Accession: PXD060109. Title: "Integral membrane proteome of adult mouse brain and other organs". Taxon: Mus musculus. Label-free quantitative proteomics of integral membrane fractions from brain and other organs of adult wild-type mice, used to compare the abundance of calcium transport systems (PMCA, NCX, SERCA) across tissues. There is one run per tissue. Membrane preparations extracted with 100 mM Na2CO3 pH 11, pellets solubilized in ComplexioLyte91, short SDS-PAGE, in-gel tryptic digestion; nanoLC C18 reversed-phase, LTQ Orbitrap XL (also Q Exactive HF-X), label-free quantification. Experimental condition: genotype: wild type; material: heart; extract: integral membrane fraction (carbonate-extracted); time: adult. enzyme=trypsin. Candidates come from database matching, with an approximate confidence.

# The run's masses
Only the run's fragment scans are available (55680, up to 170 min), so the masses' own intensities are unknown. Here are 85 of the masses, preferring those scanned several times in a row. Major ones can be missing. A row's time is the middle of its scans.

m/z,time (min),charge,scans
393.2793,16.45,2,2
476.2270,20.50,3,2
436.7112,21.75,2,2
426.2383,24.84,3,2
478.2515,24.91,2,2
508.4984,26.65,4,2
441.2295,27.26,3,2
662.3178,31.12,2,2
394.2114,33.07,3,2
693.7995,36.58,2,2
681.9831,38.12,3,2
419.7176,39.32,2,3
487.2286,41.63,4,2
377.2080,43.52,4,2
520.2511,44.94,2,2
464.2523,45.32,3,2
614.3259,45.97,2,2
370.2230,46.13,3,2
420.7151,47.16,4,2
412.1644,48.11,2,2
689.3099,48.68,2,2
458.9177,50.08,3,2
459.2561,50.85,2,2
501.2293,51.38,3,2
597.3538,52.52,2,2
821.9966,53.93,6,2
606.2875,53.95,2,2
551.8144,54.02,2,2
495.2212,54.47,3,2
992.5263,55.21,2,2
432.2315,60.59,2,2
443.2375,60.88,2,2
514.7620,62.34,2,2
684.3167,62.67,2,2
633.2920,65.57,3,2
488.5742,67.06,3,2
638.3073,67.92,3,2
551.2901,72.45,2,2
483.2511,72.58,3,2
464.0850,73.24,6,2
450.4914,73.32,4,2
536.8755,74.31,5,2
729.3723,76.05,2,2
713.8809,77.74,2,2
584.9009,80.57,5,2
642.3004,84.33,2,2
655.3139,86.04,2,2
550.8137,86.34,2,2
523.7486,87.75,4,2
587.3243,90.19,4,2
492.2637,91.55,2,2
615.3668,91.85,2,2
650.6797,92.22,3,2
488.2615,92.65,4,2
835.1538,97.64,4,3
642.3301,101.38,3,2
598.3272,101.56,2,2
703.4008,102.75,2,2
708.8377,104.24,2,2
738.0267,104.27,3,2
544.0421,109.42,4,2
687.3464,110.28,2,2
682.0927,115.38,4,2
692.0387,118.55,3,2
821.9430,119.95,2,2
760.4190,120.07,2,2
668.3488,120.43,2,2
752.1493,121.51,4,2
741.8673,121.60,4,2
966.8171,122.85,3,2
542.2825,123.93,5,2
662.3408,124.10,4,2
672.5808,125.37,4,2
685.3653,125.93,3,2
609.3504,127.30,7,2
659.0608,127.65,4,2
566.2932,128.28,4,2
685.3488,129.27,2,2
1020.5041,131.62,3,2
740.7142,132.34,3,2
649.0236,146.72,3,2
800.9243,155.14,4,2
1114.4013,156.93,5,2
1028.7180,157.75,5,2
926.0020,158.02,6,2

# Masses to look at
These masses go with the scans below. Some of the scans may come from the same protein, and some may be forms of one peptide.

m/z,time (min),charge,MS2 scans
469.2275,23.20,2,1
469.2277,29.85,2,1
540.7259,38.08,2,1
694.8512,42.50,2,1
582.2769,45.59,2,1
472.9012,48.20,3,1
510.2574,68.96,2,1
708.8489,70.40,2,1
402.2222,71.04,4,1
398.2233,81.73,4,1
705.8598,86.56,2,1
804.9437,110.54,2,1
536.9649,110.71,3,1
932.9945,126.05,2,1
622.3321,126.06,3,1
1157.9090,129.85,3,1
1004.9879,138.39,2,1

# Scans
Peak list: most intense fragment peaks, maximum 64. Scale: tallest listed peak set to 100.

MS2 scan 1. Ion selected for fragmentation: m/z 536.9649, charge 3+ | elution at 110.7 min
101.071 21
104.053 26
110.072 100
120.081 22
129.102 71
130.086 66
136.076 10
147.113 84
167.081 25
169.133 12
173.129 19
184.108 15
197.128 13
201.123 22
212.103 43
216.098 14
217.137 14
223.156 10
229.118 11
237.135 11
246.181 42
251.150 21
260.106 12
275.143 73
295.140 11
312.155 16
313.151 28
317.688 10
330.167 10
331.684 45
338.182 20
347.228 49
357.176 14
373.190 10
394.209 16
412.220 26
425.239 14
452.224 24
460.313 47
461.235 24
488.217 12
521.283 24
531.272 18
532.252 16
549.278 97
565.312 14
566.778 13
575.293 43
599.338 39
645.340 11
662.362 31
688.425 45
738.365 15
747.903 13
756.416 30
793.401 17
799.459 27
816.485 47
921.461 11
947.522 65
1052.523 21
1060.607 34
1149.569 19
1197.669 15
Fragment annotation: immonium Q = 101.071, immonium M = 104.053, immonium H = 110.072, y1-H2O+ = 129.102, y1-NH3+ = 130.086, y1+ = 147.113, internal-TV-CO = 173.129, a2+ = 184.108, internal-TV = 201.123, b2+ = 212.103, internal-NT = 216.098, internal-HL-CO = 223.156, internal-LD = 229.118, internal-VH = 237.135, y2+ = 246.181, internal-HL = 251.150, internal-MQ = 260.106, b5++ = 275.143, b3-H2O+ = 295.140, internal-DIT-H2O = 312.155, b3+ = 313.151, internal-DIT = 330.167, b6++ = 331.684, internal-TVH = 338.182, y3+ = 347.228, internal-QLD = 357.176, internal-LMQ = 373.190, b4-H2O+ = 394.209, b4+ = 412.220, b8-H2O++ = 452.224, y4+ = 460.313, b8++ = 461.235, internal-MQLD = 488.217, a5+ = 521.283, b5-H2O+ = 531.272, b5-NH3+ = 532.252, b5+ = 549.278, b10-NH3++ = 566.778, b10++ = 575.293, y10++ = 599.338, b6-NH3+ = 645.340, b6+ = 662.362, y6+ = 688.425, y13-NH3++ = 747.903, y13++ = 756.416, b7+ = 793.401, y7-NH3+ = 799.459, y7+ = 816.485, b8+ = 921.461, y8+ = 947.522, y9+ = 1060.607, b10+ = 1149.569, y10+ = 1197.669
Shortlist:
1. PNTVHLMQLDITVK: 99%
Source protein: NADH dehydrogenase [ubiquinone] 1 alpha subcomplex subunit 6 (Ndufa6, Q9CQZ5)

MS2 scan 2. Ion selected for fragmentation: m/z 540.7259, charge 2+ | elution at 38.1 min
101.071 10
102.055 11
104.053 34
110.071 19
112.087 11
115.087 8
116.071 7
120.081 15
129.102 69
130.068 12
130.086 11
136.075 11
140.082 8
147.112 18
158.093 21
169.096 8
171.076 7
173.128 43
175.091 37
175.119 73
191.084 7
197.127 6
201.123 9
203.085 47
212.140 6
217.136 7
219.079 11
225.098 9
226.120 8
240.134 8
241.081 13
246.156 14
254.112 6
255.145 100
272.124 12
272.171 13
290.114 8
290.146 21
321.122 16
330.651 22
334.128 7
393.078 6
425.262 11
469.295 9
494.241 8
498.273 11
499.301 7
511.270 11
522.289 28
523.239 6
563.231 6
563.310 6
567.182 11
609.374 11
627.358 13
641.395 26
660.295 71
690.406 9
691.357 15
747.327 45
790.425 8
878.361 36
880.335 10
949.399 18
Fragment annotation: immonium M = 104.053, immonium R-NH3 = 112.087, y1-NH3+ = 158.093, a2+ = 175.091, y1+ = 175.119, b2+ = 203.085, y2+ = 290.146, y6++ = 330.651, b3+ = 334.128, y6+ = 660.295, y7+ = 747.327, y8+ = 878.361, y9+ = 949.399
Shortlist:
1. MAMSPASDDR: 99%
Source protein: Glypican-1 (Gpc1, Q9QZF2)

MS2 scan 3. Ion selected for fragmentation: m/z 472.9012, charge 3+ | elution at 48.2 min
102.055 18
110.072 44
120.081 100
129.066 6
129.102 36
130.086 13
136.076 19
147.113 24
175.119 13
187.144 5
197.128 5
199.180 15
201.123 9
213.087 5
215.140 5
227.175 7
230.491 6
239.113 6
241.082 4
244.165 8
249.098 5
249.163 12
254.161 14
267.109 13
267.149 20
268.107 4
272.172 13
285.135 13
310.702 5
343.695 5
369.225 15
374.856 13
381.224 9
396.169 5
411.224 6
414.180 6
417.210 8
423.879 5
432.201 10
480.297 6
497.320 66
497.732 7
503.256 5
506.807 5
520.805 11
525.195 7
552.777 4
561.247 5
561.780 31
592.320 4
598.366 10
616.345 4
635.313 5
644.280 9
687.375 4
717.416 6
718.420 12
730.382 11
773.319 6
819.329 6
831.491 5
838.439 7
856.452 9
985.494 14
Fragment annotation: immonium E = 102.055, immonium H = 110.072, immonium F = 120.081, y1-H2O+ = 129.102, y1-NH3+ = 130.086, y1+ = 147.113, internal-HE-CO = 239.113, y2+ = 244.165, internal-HE-H2O = 249.098, y4++ = 249.163, internal-PR = 254.161, internal-HE = 267.109, a2+ = 267.149, internal-FH = 285.135, y9+++ = 374.856, internal-FHE-H2O = 396.169, internal-FHE = 414.180, y10+++ = 423.879, b3+ = 432.201, y4-NH3+ = 480.297, y4+ = 497.320, internal-HET(+27.99)E = 525.195, y9-H2O++ = 552.777, b4+ = 561.247, y9++ = 561.780, y5+ = 598.366, y10++ = 635.313, b6+ = 819.329, y7-H2O+ = 838.439, y7+ = 856.452, y8+ = 985.494
Shortlist:
1. FFHET(+27.99)ETPRPK: 70%
2. FFHETET(+27.99)PRPK: 10%
Source protein: NADH dehydrogenase [ubiquinone] 1 alpha subcomplex subunit 6 (Ndufa6, Q9CQZ5), if the peptide is right

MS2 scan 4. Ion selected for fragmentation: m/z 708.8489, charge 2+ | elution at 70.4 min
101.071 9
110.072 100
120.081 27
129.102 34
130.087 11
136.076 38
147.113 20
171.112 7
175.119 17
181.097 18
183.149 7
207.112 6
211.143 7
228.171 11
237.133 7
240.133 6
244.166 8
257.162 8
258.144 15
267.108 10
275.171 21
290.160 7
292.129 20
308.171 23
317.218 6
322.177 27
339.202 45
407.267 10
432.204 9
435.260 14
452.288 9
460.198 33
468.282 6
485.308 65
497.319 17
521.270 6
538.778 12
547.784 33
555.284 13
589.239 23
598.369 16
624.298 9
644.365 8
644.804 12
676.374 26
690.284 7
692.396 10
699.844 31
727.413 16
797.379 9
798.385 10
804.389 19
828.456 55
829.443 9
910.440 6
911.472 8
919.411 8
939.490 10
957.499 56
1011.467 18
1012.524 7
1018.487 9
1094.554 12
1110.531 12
Fragment annotation: immonium H = 110.072, immonium F = 120.081, y1-H2O+ = 129.102, y1-NH3+ = 130.087, y1+ = 147.113, y2+ = 244.166, internal-HE = 267.108, a3+ = 432.204, b3+ = 460.198, y4+ = 497.319, y9-H2O++ = 538.778, y9++ = 547.784, b4+ = 589.239, y5+ = 598.369, b5+ = 690.284, parent-H2O++ = 699.844, y6+ = 727.413, y7+ = 828.456, y8-H2O+ = 939.490, y8+ = 957.499, y9+ = 1094.554
Shortlist:
1. (+27.99)-FFHETETPRPK: 85%
Source protein: NADH dehydrogenase [ubiquinone] 1 alpha subcomplex subunit 6 (Ndufa6, Q9CQZ5)

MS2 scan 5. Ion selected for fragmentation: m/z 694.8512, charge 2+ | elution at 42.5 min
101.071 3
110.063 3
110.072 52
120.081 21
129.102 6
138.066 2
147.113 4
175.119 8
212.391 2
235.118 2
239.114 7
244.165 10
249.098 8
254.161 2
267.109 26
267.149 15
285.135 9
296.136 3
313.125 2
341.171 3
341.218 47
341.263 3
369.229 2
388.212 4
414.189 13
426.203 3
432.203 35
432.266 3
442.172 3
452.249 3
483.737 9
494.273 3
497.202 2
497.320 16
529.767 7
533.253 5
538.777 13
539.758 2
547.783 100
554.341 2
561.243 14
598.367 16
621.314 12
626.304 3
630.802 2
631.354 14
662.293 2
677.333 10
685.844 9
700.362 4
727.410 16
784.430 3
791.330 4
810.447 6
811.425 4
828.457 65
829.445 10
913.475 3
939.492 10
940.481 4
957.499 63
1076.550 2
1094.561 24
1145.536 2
Relative to scan 4, the neutral mass is about 28.00 Da lighter. Recurring here: scan 4's y2+, y4+, y5+, y6+, y7+, y8+, y9+ and y9++. Shifted by that mass: scan 4's b3+ to 432.203, b4+ to 561.243, b5+ to 662.293.
Fragment annotation: immonium H = 110.072, immonium F = 120.081, y1-H2O+ = 129.102, y1+ = 147.113, internal-HE-CO = 239.114, y2+ = 244.165, internal-HE-H2O = 249.098, internal-PR = 254.161, internal-HE = 267.109, a2+ = 267.149, internal-FH = 285.135, b3-H2O+ = 414.189, b3+ = 432.203, internal-HETE = 497.202, y4+ = 497.320, a4+ = 533.253, y9-H2O++ = 538.777, y9++ = 547.783, b4+ = 561.243, y5+ = 598.367, y10++ = 621.314, b5+ = 662.293, parent-H2O++ = 685.844, y6+ = 727.410, b6+ = 791.330, y7-H2O+ = 810.447, y7-NH3+ = 811.425, y7+ = 828.457, y8-H2O+ = 939.492, y8-NH3+ = 940.481, y8+ = 957.499, y9-H2O+ = 1076.550, y9+ = 1094.561, b9+ = 1145.536
Shortlist:
1. FFHETETPRPK: 99%
Source protein: NADH dehydrogenase [ubiquinone] 1 alpha subcomplex subunit 6 (Ndufa6, Q9CQZ5)

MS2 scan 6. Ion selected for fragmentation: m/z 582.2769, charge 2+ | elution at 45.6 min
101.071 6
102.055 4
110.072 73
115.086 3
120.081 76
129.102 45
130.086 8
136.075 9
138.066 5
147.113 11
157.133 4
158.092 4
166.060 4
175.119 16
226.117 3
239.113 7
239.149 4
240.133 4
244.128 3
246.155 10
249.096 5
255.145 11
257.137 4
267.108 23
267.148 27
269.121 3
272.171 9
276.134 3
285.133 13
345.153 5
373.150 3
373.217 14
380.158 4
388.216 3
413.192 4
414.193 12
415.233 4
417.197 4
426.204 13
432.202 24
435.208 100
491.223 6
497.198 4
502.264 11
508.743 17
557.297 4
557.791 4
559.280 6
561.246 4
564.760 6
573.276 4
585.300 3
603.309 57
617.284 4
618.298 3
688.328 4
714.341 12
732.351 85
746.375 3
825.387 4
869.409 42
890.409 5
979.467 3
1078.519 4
Against scan 5, the neutral mass is about 225.15 Da lighter. The peaks in common include that scan's b3+ and b4+. Shifted by that mass: that scan's y4+ to 272.171 (y2+ here), y5+ to 373.217 (y3+ here), y6+ to 502.264 (y4+ here), y7+ to 603.309 (y5+ here), y8+ to 732.351 (y6+ here).
Fragment annotation: immonium E = 102.055, immonium H = 110.072, immonium F = 120.081, y1-NH3+ = 158.092, y1+ = 175.119, internal-HE-CO = 239.113, internal-HE-H2O = 249.096, y2-NH3+ = 255.145, internal-FH-CO = 257.137, internal-HE = 267.108, a2+ = 267.148, y2+ = 272.171, internal-FH = 285.133, y3+ = 373.217, b3-H2O+ = 414.193, y7-H2O++ = 426.204, b3+ = 432.202, y7++ = 435.208, internal-HETE = 497.198, y4+ = 502.264, y8++ = 508.743, b4+ = 561.246, parent-H2O++ = 573.276, y5-H2O+ = 585.300, y5+ = 603.309, y6-H2O+ = 714.341, y6+ = 732.351, y7+ = 869.409
Shortlist:
1. FFHETETPR: 99%
Source protein: NADH dehydrogenase [ubiquinone] 1 alpha subcomplex subunit 6 (Ndufa6, Q9CQZ5)

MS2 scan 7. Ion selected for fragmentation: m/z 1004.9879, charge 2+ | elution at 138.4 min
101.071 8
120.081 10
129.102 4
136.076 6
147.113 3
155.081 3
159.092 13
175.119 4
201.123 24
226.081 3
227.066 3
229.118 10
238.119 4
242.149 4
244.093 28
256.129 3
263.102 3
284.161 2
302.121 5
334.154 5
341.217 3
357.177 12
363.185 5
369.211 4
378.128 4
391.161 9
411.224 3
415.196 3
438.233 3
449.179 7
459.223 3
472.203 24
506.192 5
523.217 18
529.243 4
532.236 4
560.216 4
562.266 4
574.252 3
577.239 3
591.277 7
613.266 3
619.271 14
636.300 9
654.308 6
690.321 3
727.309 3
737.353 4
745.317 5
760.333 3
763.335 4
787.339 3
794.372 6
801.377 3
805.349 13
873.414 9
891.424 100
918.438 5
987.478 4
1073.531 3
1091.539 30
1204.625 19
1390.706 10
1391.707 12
Fragment annotation: immonium Q = 101.071, immonium F = 120.081, y1-H2O+ = 129.102, y1+ = 147.113, internal-PG = 155.081, immonium W = 159.092, a2+ = 201.123, b2+ = 229.118, internal-PGT-H2O = 238.119, internal-IQ = 242.149, internal-QD = 244.093, internal-PGT = 256.129, internal-DF = 263.102, internal-FW = 334.154, b3+ = 357.177, y3+ = 363.185, internal-LPGT = 369.211, internal-QDF = 391.161, internal-DFW = 449.179, b4+ = 472.203, y4-NH3+ = 506.192, y4+ = 523.217, internal-PGTLC(+57.02) = 529.243, internal-DFWI = 562.266, internal-QDFW = 577.239, a5+ = 591.277, b5+ = 619.271, y5+ = 636.300, y6+ = 737.353, b6-H2O+ = 787.339, y7+ = 794.372, b6+ = 805.349, y8-H2O+ = 873.414, y8+ = 891.424, b7+ = 918.438, y9-NH3+ = 987.478, y10-H2O+ = 1073.531, y10+ = 1091.539, y11+ = 1204.625, y12+ = 1390.706, y12+ 13C = 1391.707
Shortlist:
1. DIQDFWISLPGTLC(+57.02)SEK: 99%
Source protein: Glypican-1 (Gpc1, Q9QZF2)

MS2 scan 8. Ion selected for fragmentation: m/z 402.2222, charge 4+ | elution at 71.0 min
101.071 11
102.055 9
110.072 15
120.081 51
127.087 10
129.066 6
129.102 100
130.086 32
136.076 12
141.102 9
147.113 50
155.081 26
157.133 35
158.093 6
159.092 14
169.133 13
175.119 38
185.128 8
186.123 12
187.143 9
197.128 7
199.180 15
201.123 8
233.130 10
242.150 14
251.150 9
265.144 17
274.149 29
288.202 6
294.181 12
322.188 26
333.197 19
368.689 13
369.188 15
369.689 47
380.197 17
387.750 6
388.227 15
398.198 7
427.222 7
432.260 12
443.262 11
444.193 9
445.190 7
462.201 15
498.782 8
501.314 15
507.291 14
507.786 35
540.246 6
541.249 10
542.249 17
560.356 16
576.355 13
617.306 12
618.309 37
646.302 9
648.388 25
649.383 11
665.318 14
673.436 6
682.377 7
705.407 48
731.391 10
Fragment annotation: immonium Q = 101.071, immonium E = 102.055, y1-H2O+ = 129.102, y1-NH3+ = 130.086, y1+ = 147.113, immonium W = 159.092, b2+ = 186.123, y2+ = 333.197, y6++ = 387.750, y3+ = 432.260, y7-H2O++ = 443.262, b4-H2O+ = 444.193, b4+ = 462.201, y8-H2O++ = 507.291, y8-NH3++ = 507.786, y4+ = 560.356, y5+ = 673.436
Shortlist:
1. GKM(+15.99)ELQETIKVWK: 99%
Source protein: NADH dehydrogenase [ubiquinone] 1 alpha subcomplex subunit 6 (Ndufa6, Q9CQZ5)

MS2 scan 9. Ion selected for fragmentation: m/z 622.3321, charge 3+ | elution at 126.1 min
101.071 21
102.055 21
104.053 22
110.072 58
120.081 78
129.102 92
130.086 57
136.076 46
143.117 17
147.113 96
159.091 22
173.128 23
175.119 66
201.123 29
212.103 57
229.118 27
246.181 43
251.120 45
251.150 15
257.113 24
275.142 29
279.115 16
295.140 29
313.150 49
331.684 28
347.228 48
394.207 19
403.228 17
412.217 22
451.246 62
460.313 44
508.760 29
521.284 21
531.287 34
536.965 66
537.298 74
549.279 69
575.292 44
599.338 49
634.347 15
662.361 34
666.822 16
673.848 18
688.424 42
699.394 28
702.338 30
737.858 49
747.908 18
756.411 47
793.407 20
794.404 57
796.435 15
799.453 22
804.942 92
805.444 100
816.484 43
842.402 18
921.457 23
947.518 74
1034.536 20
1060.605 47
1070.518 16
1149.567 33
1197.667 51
Relative to scan 1, this peptide measures about 256.10 Da heavier. Recurring here: scan 1's y4+, y6+, y7+, y8+, y9+, y10+, y10++ and y13++.
Fragment annotation: immonium Q = 101.071, immonium E = 102.055, immonium M = 104.053, immonium H = 110.072, y1-H2O+ = 129.102, y1-NH3+ = 130.086, y1+ = 147.113, a2+ = 229.118, y2+ = 246.181, b2+ = 257.113, internal-PNT-H2O = 295.140, internal-PNT = 313.150, y3+ = 347.228, internal-VPNT = 412.217, y4+ = 460.313, y14+++ = 536.965, y14+++ 13C = 537.298, internal-PNTVH = 549.279, y10++ = 599.338, internal-PNTVHL = 662.361, y6+ = 688.424, y12++ = 699.394, y13-NH3++ = 747.908, y13++ = 756.411, y14-NH3++ = 796.435, y7-NH3+ = 799.453, y14++ = 804.942, y14++ 13C = 805.444, y7+ = 816.484, y8+ = 947.518, y9+ = 1060.605, y10+ = 1197.667
Shortlist:
1. (+27.99)-EVPNTVHLMQLDITVK: 85%
Source protein: NADH dehydrogenase [ubiquinone] 1 alpha subcomplex subunit 6 (Ndufa6, Q9CQZ5)

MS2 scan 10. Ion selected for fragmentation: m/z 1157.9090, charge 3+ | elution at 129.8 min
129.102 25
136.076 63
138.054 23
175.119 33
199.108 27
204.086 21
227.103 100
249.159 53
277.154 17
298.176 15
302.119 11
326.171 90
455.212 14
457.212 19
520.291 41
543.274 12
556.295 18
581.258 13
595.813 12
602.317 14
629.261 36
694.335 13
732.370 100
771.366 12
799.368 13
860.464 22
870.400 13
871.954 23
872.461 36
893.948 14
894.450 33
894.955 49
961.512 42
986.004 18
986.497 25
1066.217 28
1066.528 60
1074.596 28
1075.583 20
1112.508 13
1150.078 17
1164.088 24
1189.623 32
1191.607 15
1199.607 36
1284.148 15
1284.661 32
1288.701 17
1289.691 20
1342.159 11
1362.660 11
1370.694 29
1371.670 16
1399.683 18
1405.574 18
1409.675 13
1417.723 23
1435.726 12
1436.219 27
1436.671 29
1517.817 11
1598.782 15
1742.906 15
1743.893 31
Fragment annotation: immonium Y = 136.076, y1+ = 175.119, a2+ = 249.159, b2+ = 277.154, internal-PEV = 326.171, internal-PEVE = 455.212, internal-PEVM = 457.212, y4+ = 520.291, b5+ = 602.317, internal-PEVMGD = 629.261, y6+ = 732.370, y7+ = 860.464, y15++ = 871.954, y15++ 13C = 872.461, y8+ = 961.512, y17++ = 986.004, y9+ = 1074.596, y10+ = 1189.623, y23++ = 1284.148, y11+ = 1288.701, b25++ = 1370.694, y12+ = 1417.723, y15+ = 1742.906
Shortlist:
1. YLPEVMGDGLANQINNPEVEVDITKPDMTIR: 90%
Source protein: Glypican-1 (Gpc1, Q9QZF2)

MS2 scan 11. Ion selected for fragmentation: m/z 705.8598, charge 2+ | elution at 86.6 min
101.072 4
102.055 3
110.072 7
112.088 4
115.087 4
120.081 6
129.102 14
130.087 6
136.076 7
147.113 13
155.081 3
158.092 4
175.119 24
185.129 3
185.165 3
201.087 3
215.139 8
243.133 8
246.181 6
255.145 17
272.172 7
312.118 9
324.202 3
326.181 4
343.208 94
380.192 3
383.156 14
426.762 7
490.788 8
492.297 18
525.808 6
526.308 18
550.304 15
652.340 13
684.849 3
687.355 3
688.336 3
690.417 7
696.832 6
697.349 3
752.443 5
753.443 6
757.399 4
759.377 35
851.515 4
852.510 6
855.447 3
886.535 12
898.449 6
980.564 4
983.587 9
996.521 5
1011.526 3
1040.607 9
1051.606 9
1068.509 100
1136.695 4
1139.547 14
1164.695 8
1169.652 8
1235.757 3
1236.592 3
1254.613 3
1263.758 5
Fragment annotation: immonium Q = 101.072, immonium E = 102.055, immonium R-NH3 = 112.088, immonium F = 120.081, a2+ = 155.081, y1-NH3+ = 158.092, y1+ = 175.119, internal-AL = 185.129, internal-AE = 201.087, y2-NH3+ = 255.145, y2+ = 272.172, b3+ = 312.118, y3-NH3+ = 326.181, y3+ = 343.208, y7++ = 380.192, b4+ = 383.156, y10++ = 550.304, b6+ = 652.340, parent-NH3++ = 697.349, y7+ = 759.377, y8-NH3+ = 898.449, b10+ = 1068.509, b11+ = 1139.547, b12+ = 1236.592
Shortlist:
1. (-17.03)-QAEALRPFGDAPR: 99%
Source protein: Glypican-1 (Gpc1, Q9QZF2)
Apparently also in the isolation window: LEEGPPVTTVLTR, charge 2, m/z 706.39; its peaks: b2+ = 243.133, y6+ = 690.417, y8+ = 886.535, y9+ = 983.587, y10+ = 1040.607, y11+ = 1169.652

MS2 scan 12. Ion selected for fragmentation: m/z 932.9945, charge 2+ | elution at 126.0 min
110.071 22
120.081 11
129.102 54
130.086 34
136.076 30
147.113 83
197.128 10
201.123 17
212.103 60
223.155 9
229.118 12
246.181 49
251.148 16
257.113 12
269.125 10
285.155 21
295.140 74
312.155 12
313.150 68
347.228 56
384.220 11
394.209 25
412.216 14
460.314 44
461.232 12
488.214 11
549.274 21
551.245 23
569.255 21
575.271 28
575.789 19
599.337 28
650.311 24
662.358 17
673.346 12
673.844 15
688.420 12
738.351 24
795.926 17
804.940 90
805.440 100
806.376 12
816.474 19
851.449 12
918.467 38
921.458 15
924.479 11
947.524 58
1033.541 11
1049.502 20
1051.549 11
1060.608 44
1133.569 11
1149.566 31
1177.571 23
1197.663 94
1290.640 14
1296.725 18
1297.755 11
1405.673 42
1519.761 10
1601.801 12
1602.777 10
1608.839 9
Same neutral mass as scan 9, at another charge and at about the same time. Shared peaks include scan 9's y4+, y6+, y7+, y8+, y9+, y10+, y10++ and y14++.
Fragment annotation: immonium H = 110.071, y1-H2O+ = 129.102, y1-NH3+ = 130.086, y1+ = 147.113, internal-VP = 197.128, internal-TV = 201.123, internal-PN = 212.103, internal-HL-CO = 223.155, a2+ = 229.118, y2+ = 246.181, internal-HL = 251.148, b2+ = 257.113, internal-PNT-H2O = 295.140, internal-PNT = 313.150, y3+ = 347.228, internal-VPNT = 412.216, y4+ = 460.314, internal-MQLD = 488.214, internal-PNTVH = 549.274, b5-H2O+ = 551.245, b5+ = 569.255, y10++ = 599.337, b6-H2O+ = 650.311, internal-PNTVHL = 662.358, y6+ = 688.420, y14-H2O++ = 795.926, y14++ = 804.940, y14++ 13C = 805.440, y7+ = 816.474, b8+ = 918.467, parent-NH3++ = 924.479, y8+ = 947.524, b9+ = 1049.502, y9+ = 1060.608, a10+ = 1149.566, b10+ = 1177.571, y10+ = 1197.663, b11+ = 1290.640, y11+ = 1296.725, b12+ = 1405.673, b14-H2O+ = 1601.801, b14-NH3+ = 1602.777
Shortlist:
1. (+27.99)-EVPNTVHLMQLDITVK: 85%
Source protein: NADH dehydrogenase [ubiquinone] 1 alpha subcomplex subunit 6 (Ndufa6, Q9CQZ5)

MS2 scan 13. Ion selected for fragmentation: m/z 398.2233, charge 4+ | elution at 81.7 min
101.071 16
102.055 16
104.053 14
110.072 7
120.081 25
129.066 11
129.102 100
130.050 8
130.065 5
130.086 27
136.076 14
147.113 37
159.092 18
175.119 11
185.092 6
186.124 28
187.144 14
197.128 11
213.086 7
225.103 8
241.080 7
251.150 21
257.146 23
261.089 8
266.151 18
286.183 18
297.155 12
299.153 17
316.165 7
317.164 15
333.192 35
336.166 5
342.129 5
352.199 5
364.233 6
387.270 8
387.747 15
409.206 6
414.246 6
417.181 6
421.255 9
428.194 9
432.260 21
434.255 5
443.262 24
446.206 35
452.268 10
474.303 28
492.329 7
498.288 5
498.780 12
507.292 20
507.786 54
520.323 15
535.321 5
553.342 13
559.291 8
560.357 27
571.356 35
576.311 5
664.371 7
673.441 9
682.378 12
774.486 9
Relative to scan 8, this peptide measures about 16.00 Da lighter. Shared peaks include scan 8's b2+, y1+, y2+, y3+, y4+, y5+ and y6++. Shifted by that mass: that scan's b4+ to 446.206.
Fragment annotation: immonium Q = 101.071, immonium E = 102.055, immonium M = 104.053, y1-H2O+ = 129.102, y1-NH3+ = 130.086, y1+ = 147.113, immonium W = 159.092, b2+ = 186.124, internal-ME = 261.089, b3-H2O+ = 299.153, y2-NH3+ = 316.165, b3+ = 317.164, y2+ = 333.192, y6++ = 387.747, y3-H2O+ = 414.246, b4-H2O+ = 428.194, y3+ = 432.260, y7-H2O++ = 443.262, b4+ = 446.206, y7++ = 452.268, y8-H2O++ = 507.292, y8-NH3++ = 507.786, b5+ = 559.291, y4+ = 560.357, y5+ = 673.441, y6+ = 774.486
Shortlist:
1. GKMELQETIKVWK: 99%
Source protein: NADH dehydrogenase [ubiquinone] 1 alpha subcomplex subunit 6 (Ndufa6, Q9CQZ5)

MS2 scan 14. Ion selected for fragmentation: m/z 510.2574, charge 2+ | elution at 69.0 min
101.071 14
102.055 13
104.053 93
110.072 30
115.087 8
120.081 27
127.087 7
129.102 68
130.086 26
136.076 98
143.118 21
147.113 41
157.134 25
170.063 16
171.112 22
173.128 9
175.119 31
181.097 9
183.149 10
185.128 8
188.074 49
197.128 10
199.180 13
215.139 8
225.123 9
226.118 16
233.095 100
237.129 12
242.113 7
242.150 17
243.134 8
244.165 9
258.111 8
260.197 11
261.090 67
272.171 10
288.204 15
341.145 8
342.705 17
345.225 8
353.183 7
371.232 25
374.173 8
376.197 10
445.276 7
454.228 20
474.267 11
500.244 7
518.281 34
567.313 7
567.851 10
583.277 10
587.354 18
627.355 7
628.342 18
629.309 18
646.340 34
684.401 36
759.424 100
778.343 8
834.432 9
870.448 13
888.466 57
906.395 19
Fragment annotation: immonium Q = 101.071, immonium E = 102.055, immonium M = 104.053, y1-H2O+ = 129.102, y1-NH3+ = 130.086, y1+ = 147.113, internal-EL-CO = 215.139, internal-EL-H2O = 225.123, a2+ = 233.095, internal-LQ = 242.150, internal-EL = 243.134, y2+ = 260.197, b2+ = 261.090, y3-H2O+ = 371.232, b3+ = 374.173, y4+ = 518.281, y5-NH3+ = 629.309, y5+ = 646.340, y6+ = 759.424, y7-H2O+ = 870.448, y7+ = 888.466
Shortlist:
1. MELQET(+27.99)IK: 90%
Source protein: NADH dehydrogenase [ubiquinone] 1 alpha subcomplex subunit 6 (Ndufa6, Q9CQZ5)

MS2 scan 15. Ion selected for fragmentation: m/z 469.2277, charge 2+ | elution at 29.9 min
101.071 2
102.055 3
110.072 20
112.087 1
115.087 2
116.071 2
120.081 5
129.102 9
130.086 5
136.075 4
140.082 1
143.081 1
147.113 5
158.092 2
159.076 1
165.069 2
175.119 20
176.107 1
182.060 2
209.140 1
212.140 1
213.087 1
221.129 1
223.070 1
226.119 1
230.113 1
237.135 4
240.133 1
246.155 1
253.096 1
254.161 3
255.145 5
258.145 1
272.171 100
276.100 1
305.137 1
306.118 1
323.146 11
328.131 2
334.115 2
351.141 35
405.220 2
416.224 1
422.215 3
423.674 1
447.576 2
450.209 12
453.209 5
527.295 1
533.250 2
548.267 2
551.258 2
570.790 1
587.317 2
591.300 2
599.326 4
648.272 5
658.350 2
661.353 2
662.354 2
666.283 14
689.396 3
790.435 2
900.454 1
Fragment annotation: immonium H = 110.072, immonium R-NH3 = 112.087, y1-NH3+ = 158.092, y1+ = 175.119, internal-HV-CO = 209.140, internal-DP = 213.087, internal-HV = 237.135, y2-H2O+ = 254.161, y2-NH3+ = 255.145, y2+ = 272.171, a3+ = 323.146, b3-NH3+ = 334.115, b3+ = 351.141, a4+ = 422.215, b4+ = 450.209, internal-HVTD = 453.209, b5-H2O+ = 533.250, b5+ = 551.258, y5+ = 587.317, b6-H2O+ = 648.272, b6+ = 666.283
Shortlist:
1. (+27.99)-NAHVTDPR: 70%
2. NAHVT(+27.99)DPR: 10%
Source protein: NADH dehydrogenase [ubiquinone] 1 alpha subcomplex subunit 6 (Ndufa6, Q9CQZ5), if the peptide is right

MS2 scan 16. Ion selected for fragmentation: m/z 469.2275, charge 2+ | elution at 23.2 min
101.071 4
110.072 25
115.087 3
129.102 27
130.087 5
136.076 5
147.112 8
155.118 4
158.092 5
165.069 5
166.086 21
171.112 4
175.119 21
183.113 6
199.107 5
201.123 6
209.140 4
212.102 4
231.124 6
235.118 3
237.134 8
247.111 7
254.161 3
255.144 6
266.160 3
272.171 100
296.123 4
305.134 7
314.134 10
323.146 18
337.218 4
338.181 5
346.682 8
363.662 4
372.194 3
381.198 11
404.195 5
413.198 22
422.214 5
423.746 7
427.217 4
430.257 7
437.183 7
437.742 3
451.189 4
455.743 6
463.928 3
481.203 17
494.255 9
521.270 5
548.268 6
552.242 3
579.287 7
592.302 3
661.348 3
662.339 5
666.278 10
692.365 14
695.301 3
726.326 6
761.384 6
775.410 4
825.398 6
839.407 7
Fragment annotation: immonium H = 110.072, a2+ = 158.092, y1+ = 175.119, y2-H2O+ = 254.161, y2-NH3+ = 255.144, y2+ = 272.171, b3-H2O+ = 305.134, b3+ = 323.146, b4+ = 422.214, internal-HVT(+27.99)D = 481.203, b6+ = 666.278
Shortlist:
1. NAHVT(+27.99)DPR: 90%
Source protein: NADH dehydrogenase [ubiquinone] 1 alpha subcomplex subunit 6 (Ndufa6, Q9CQZ5)

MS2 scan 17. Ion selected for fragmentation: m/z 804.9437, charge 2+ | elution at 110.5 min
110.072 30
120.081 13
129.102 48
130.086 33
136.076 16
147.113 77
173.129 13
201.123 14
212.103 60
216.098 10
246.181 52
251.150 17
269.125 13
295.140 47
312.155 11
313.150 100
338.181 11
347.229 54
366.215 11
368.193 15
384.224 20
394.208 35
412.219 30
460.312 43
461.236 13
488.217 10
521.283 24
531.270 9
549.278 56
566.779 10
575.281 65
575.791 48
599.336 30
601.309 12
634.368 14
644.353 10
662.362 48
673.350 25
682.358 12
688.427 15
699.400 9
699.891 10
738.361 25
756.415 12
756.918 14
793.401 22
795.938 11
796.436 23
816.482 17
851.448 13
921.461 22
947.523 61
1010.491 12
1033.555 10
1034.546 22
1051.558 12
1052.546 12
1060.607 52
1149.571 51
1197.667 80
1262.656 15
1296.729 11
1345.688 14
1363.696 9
The same neutral mass as scan 1, at another charge and at about the same time. Shared peaks include scan 1's y4+, y6+, y7+, y8+, y9+, y10+, y10++ and y13++.
Fragment annotation: immonium H = 110.072, y1-H2O+ = 129.102, y1-NH3+ = 130.086, y1+ = 147.113, internal-TV-CO = 173.129, internal-TV = 201.123, b2+ = 212.103, internal-NT = 216.098, y2+ = 246.181, internal-HL = 251.150, b3-H2O+ = 295.140, b3+ = 313.150, internal-TVH = 338.181, y3+ = 347.229, a4+ = 384.224, b4-H2O+ = 394.208, b4+ = 412.219, y4+ = 460.312, b8++ = 461.236, internal-MQLD = 488.217, a5+ = 521.283, b5-H2O+ = 531.270, b5+ = 549.278, b10-NH3++ = 566.779, y10++ = 599.336, a6+ = 634.368, b6-H2O+ = 644.353, b6+ = 662.362, b12-H2O++ = 673.350, b12++ = 682.358, y6+ = 688.427, y12++ = 699.400, y13++ = 756.415, y13++ 13C = 756.918, b7+ = 793.401, parent-H2O++ = 795.938, parent-NH3++ = 796.436, y7+ = 816.482, b8+ = 921.461, y8+ = 947.523, b9+ = 1034.546, y9+ = 1060.607, b10+ = 1149.571, y10+ = 1197.667, b11+ = 1262.656, y11+ = 1296.729, b12-H2O+ = 1345.688, b12+ = 1363.696
Shortlist:
1. PNTVHLMQLDITVK: 99%
Source protein: NADH dehydrogenase [ubiquinone] 1 alpha subcomplex subunit 6 (Ndufa6, Q9CQZ5)

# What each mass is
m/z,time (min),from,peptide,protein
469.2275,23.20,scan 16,NAHVT(+27.99)DPR,Ndufa6
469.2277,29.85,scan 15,(+27.99)-NAHVTDPR (uncertain),"Ndufa6, if the peptide is right"
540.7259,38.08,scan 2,MAMSPASDDR,Gpc1
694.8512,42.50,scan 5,FFHETETPRPK,Ndufa6
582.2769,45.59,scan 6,FFHETETPR,Ndufa6
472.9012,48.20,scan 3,FFHET(+27.99)ETPRPK (uncertain),"Ndufa6, if the peptide is right"
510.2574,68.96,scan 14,MELQET(+27.99)IK,Ndufa6
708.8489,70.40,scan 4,(+27.99)-FFHETETPRPK,Ndufa6
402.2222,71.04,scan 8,GKM(+15.99)ELQETIKVWK,Ndufa6
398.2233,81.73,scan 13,GKMELQETIKVWK,Ndufa6
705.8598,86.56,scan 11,(-17.03)-QAEALRPFGDAPR,Gpc1
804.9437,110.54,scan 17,PNTVHLMQLDITVK,Ndufa6
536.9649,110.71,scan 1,PNTVHLMQLDITVK,Ndufa6
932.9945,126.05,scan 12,(+27.99)-EVPNTVHLMQLDITVK,Ndufa6
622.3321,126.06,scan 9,(+27.99)-EVPNTVHLMQLDITVK,Ndufa6
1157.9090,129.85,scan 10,YLPEVMGDGLANQINNPEVEVDITKPDMTIR,Gpc1
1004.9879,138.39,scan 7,DIQDFWISLPGTLC(+57.02)SEK,Gpc1

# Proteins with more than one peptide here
- Scans 1, 4, 5, 6, 8, 9, 12, 13, 14, 16 and 17: 7 peptides of NADH dehydrogenase [ubiquinone] 1 alpha subcomplex subunit 6 (Ndufa6, Q9CQZ5). These scans cover residues 45-60, 73-80, 89-101 and 109-119 of its 131 residues. Scans 3 and 15 may belong here too.
- Scans 2, 7, 10 and 11: 4 peptides of Glypican-1 (Gpc1, Q9QZF2). These scans cover residues 194-206, 387-413 and 423-453 of its 557 residues.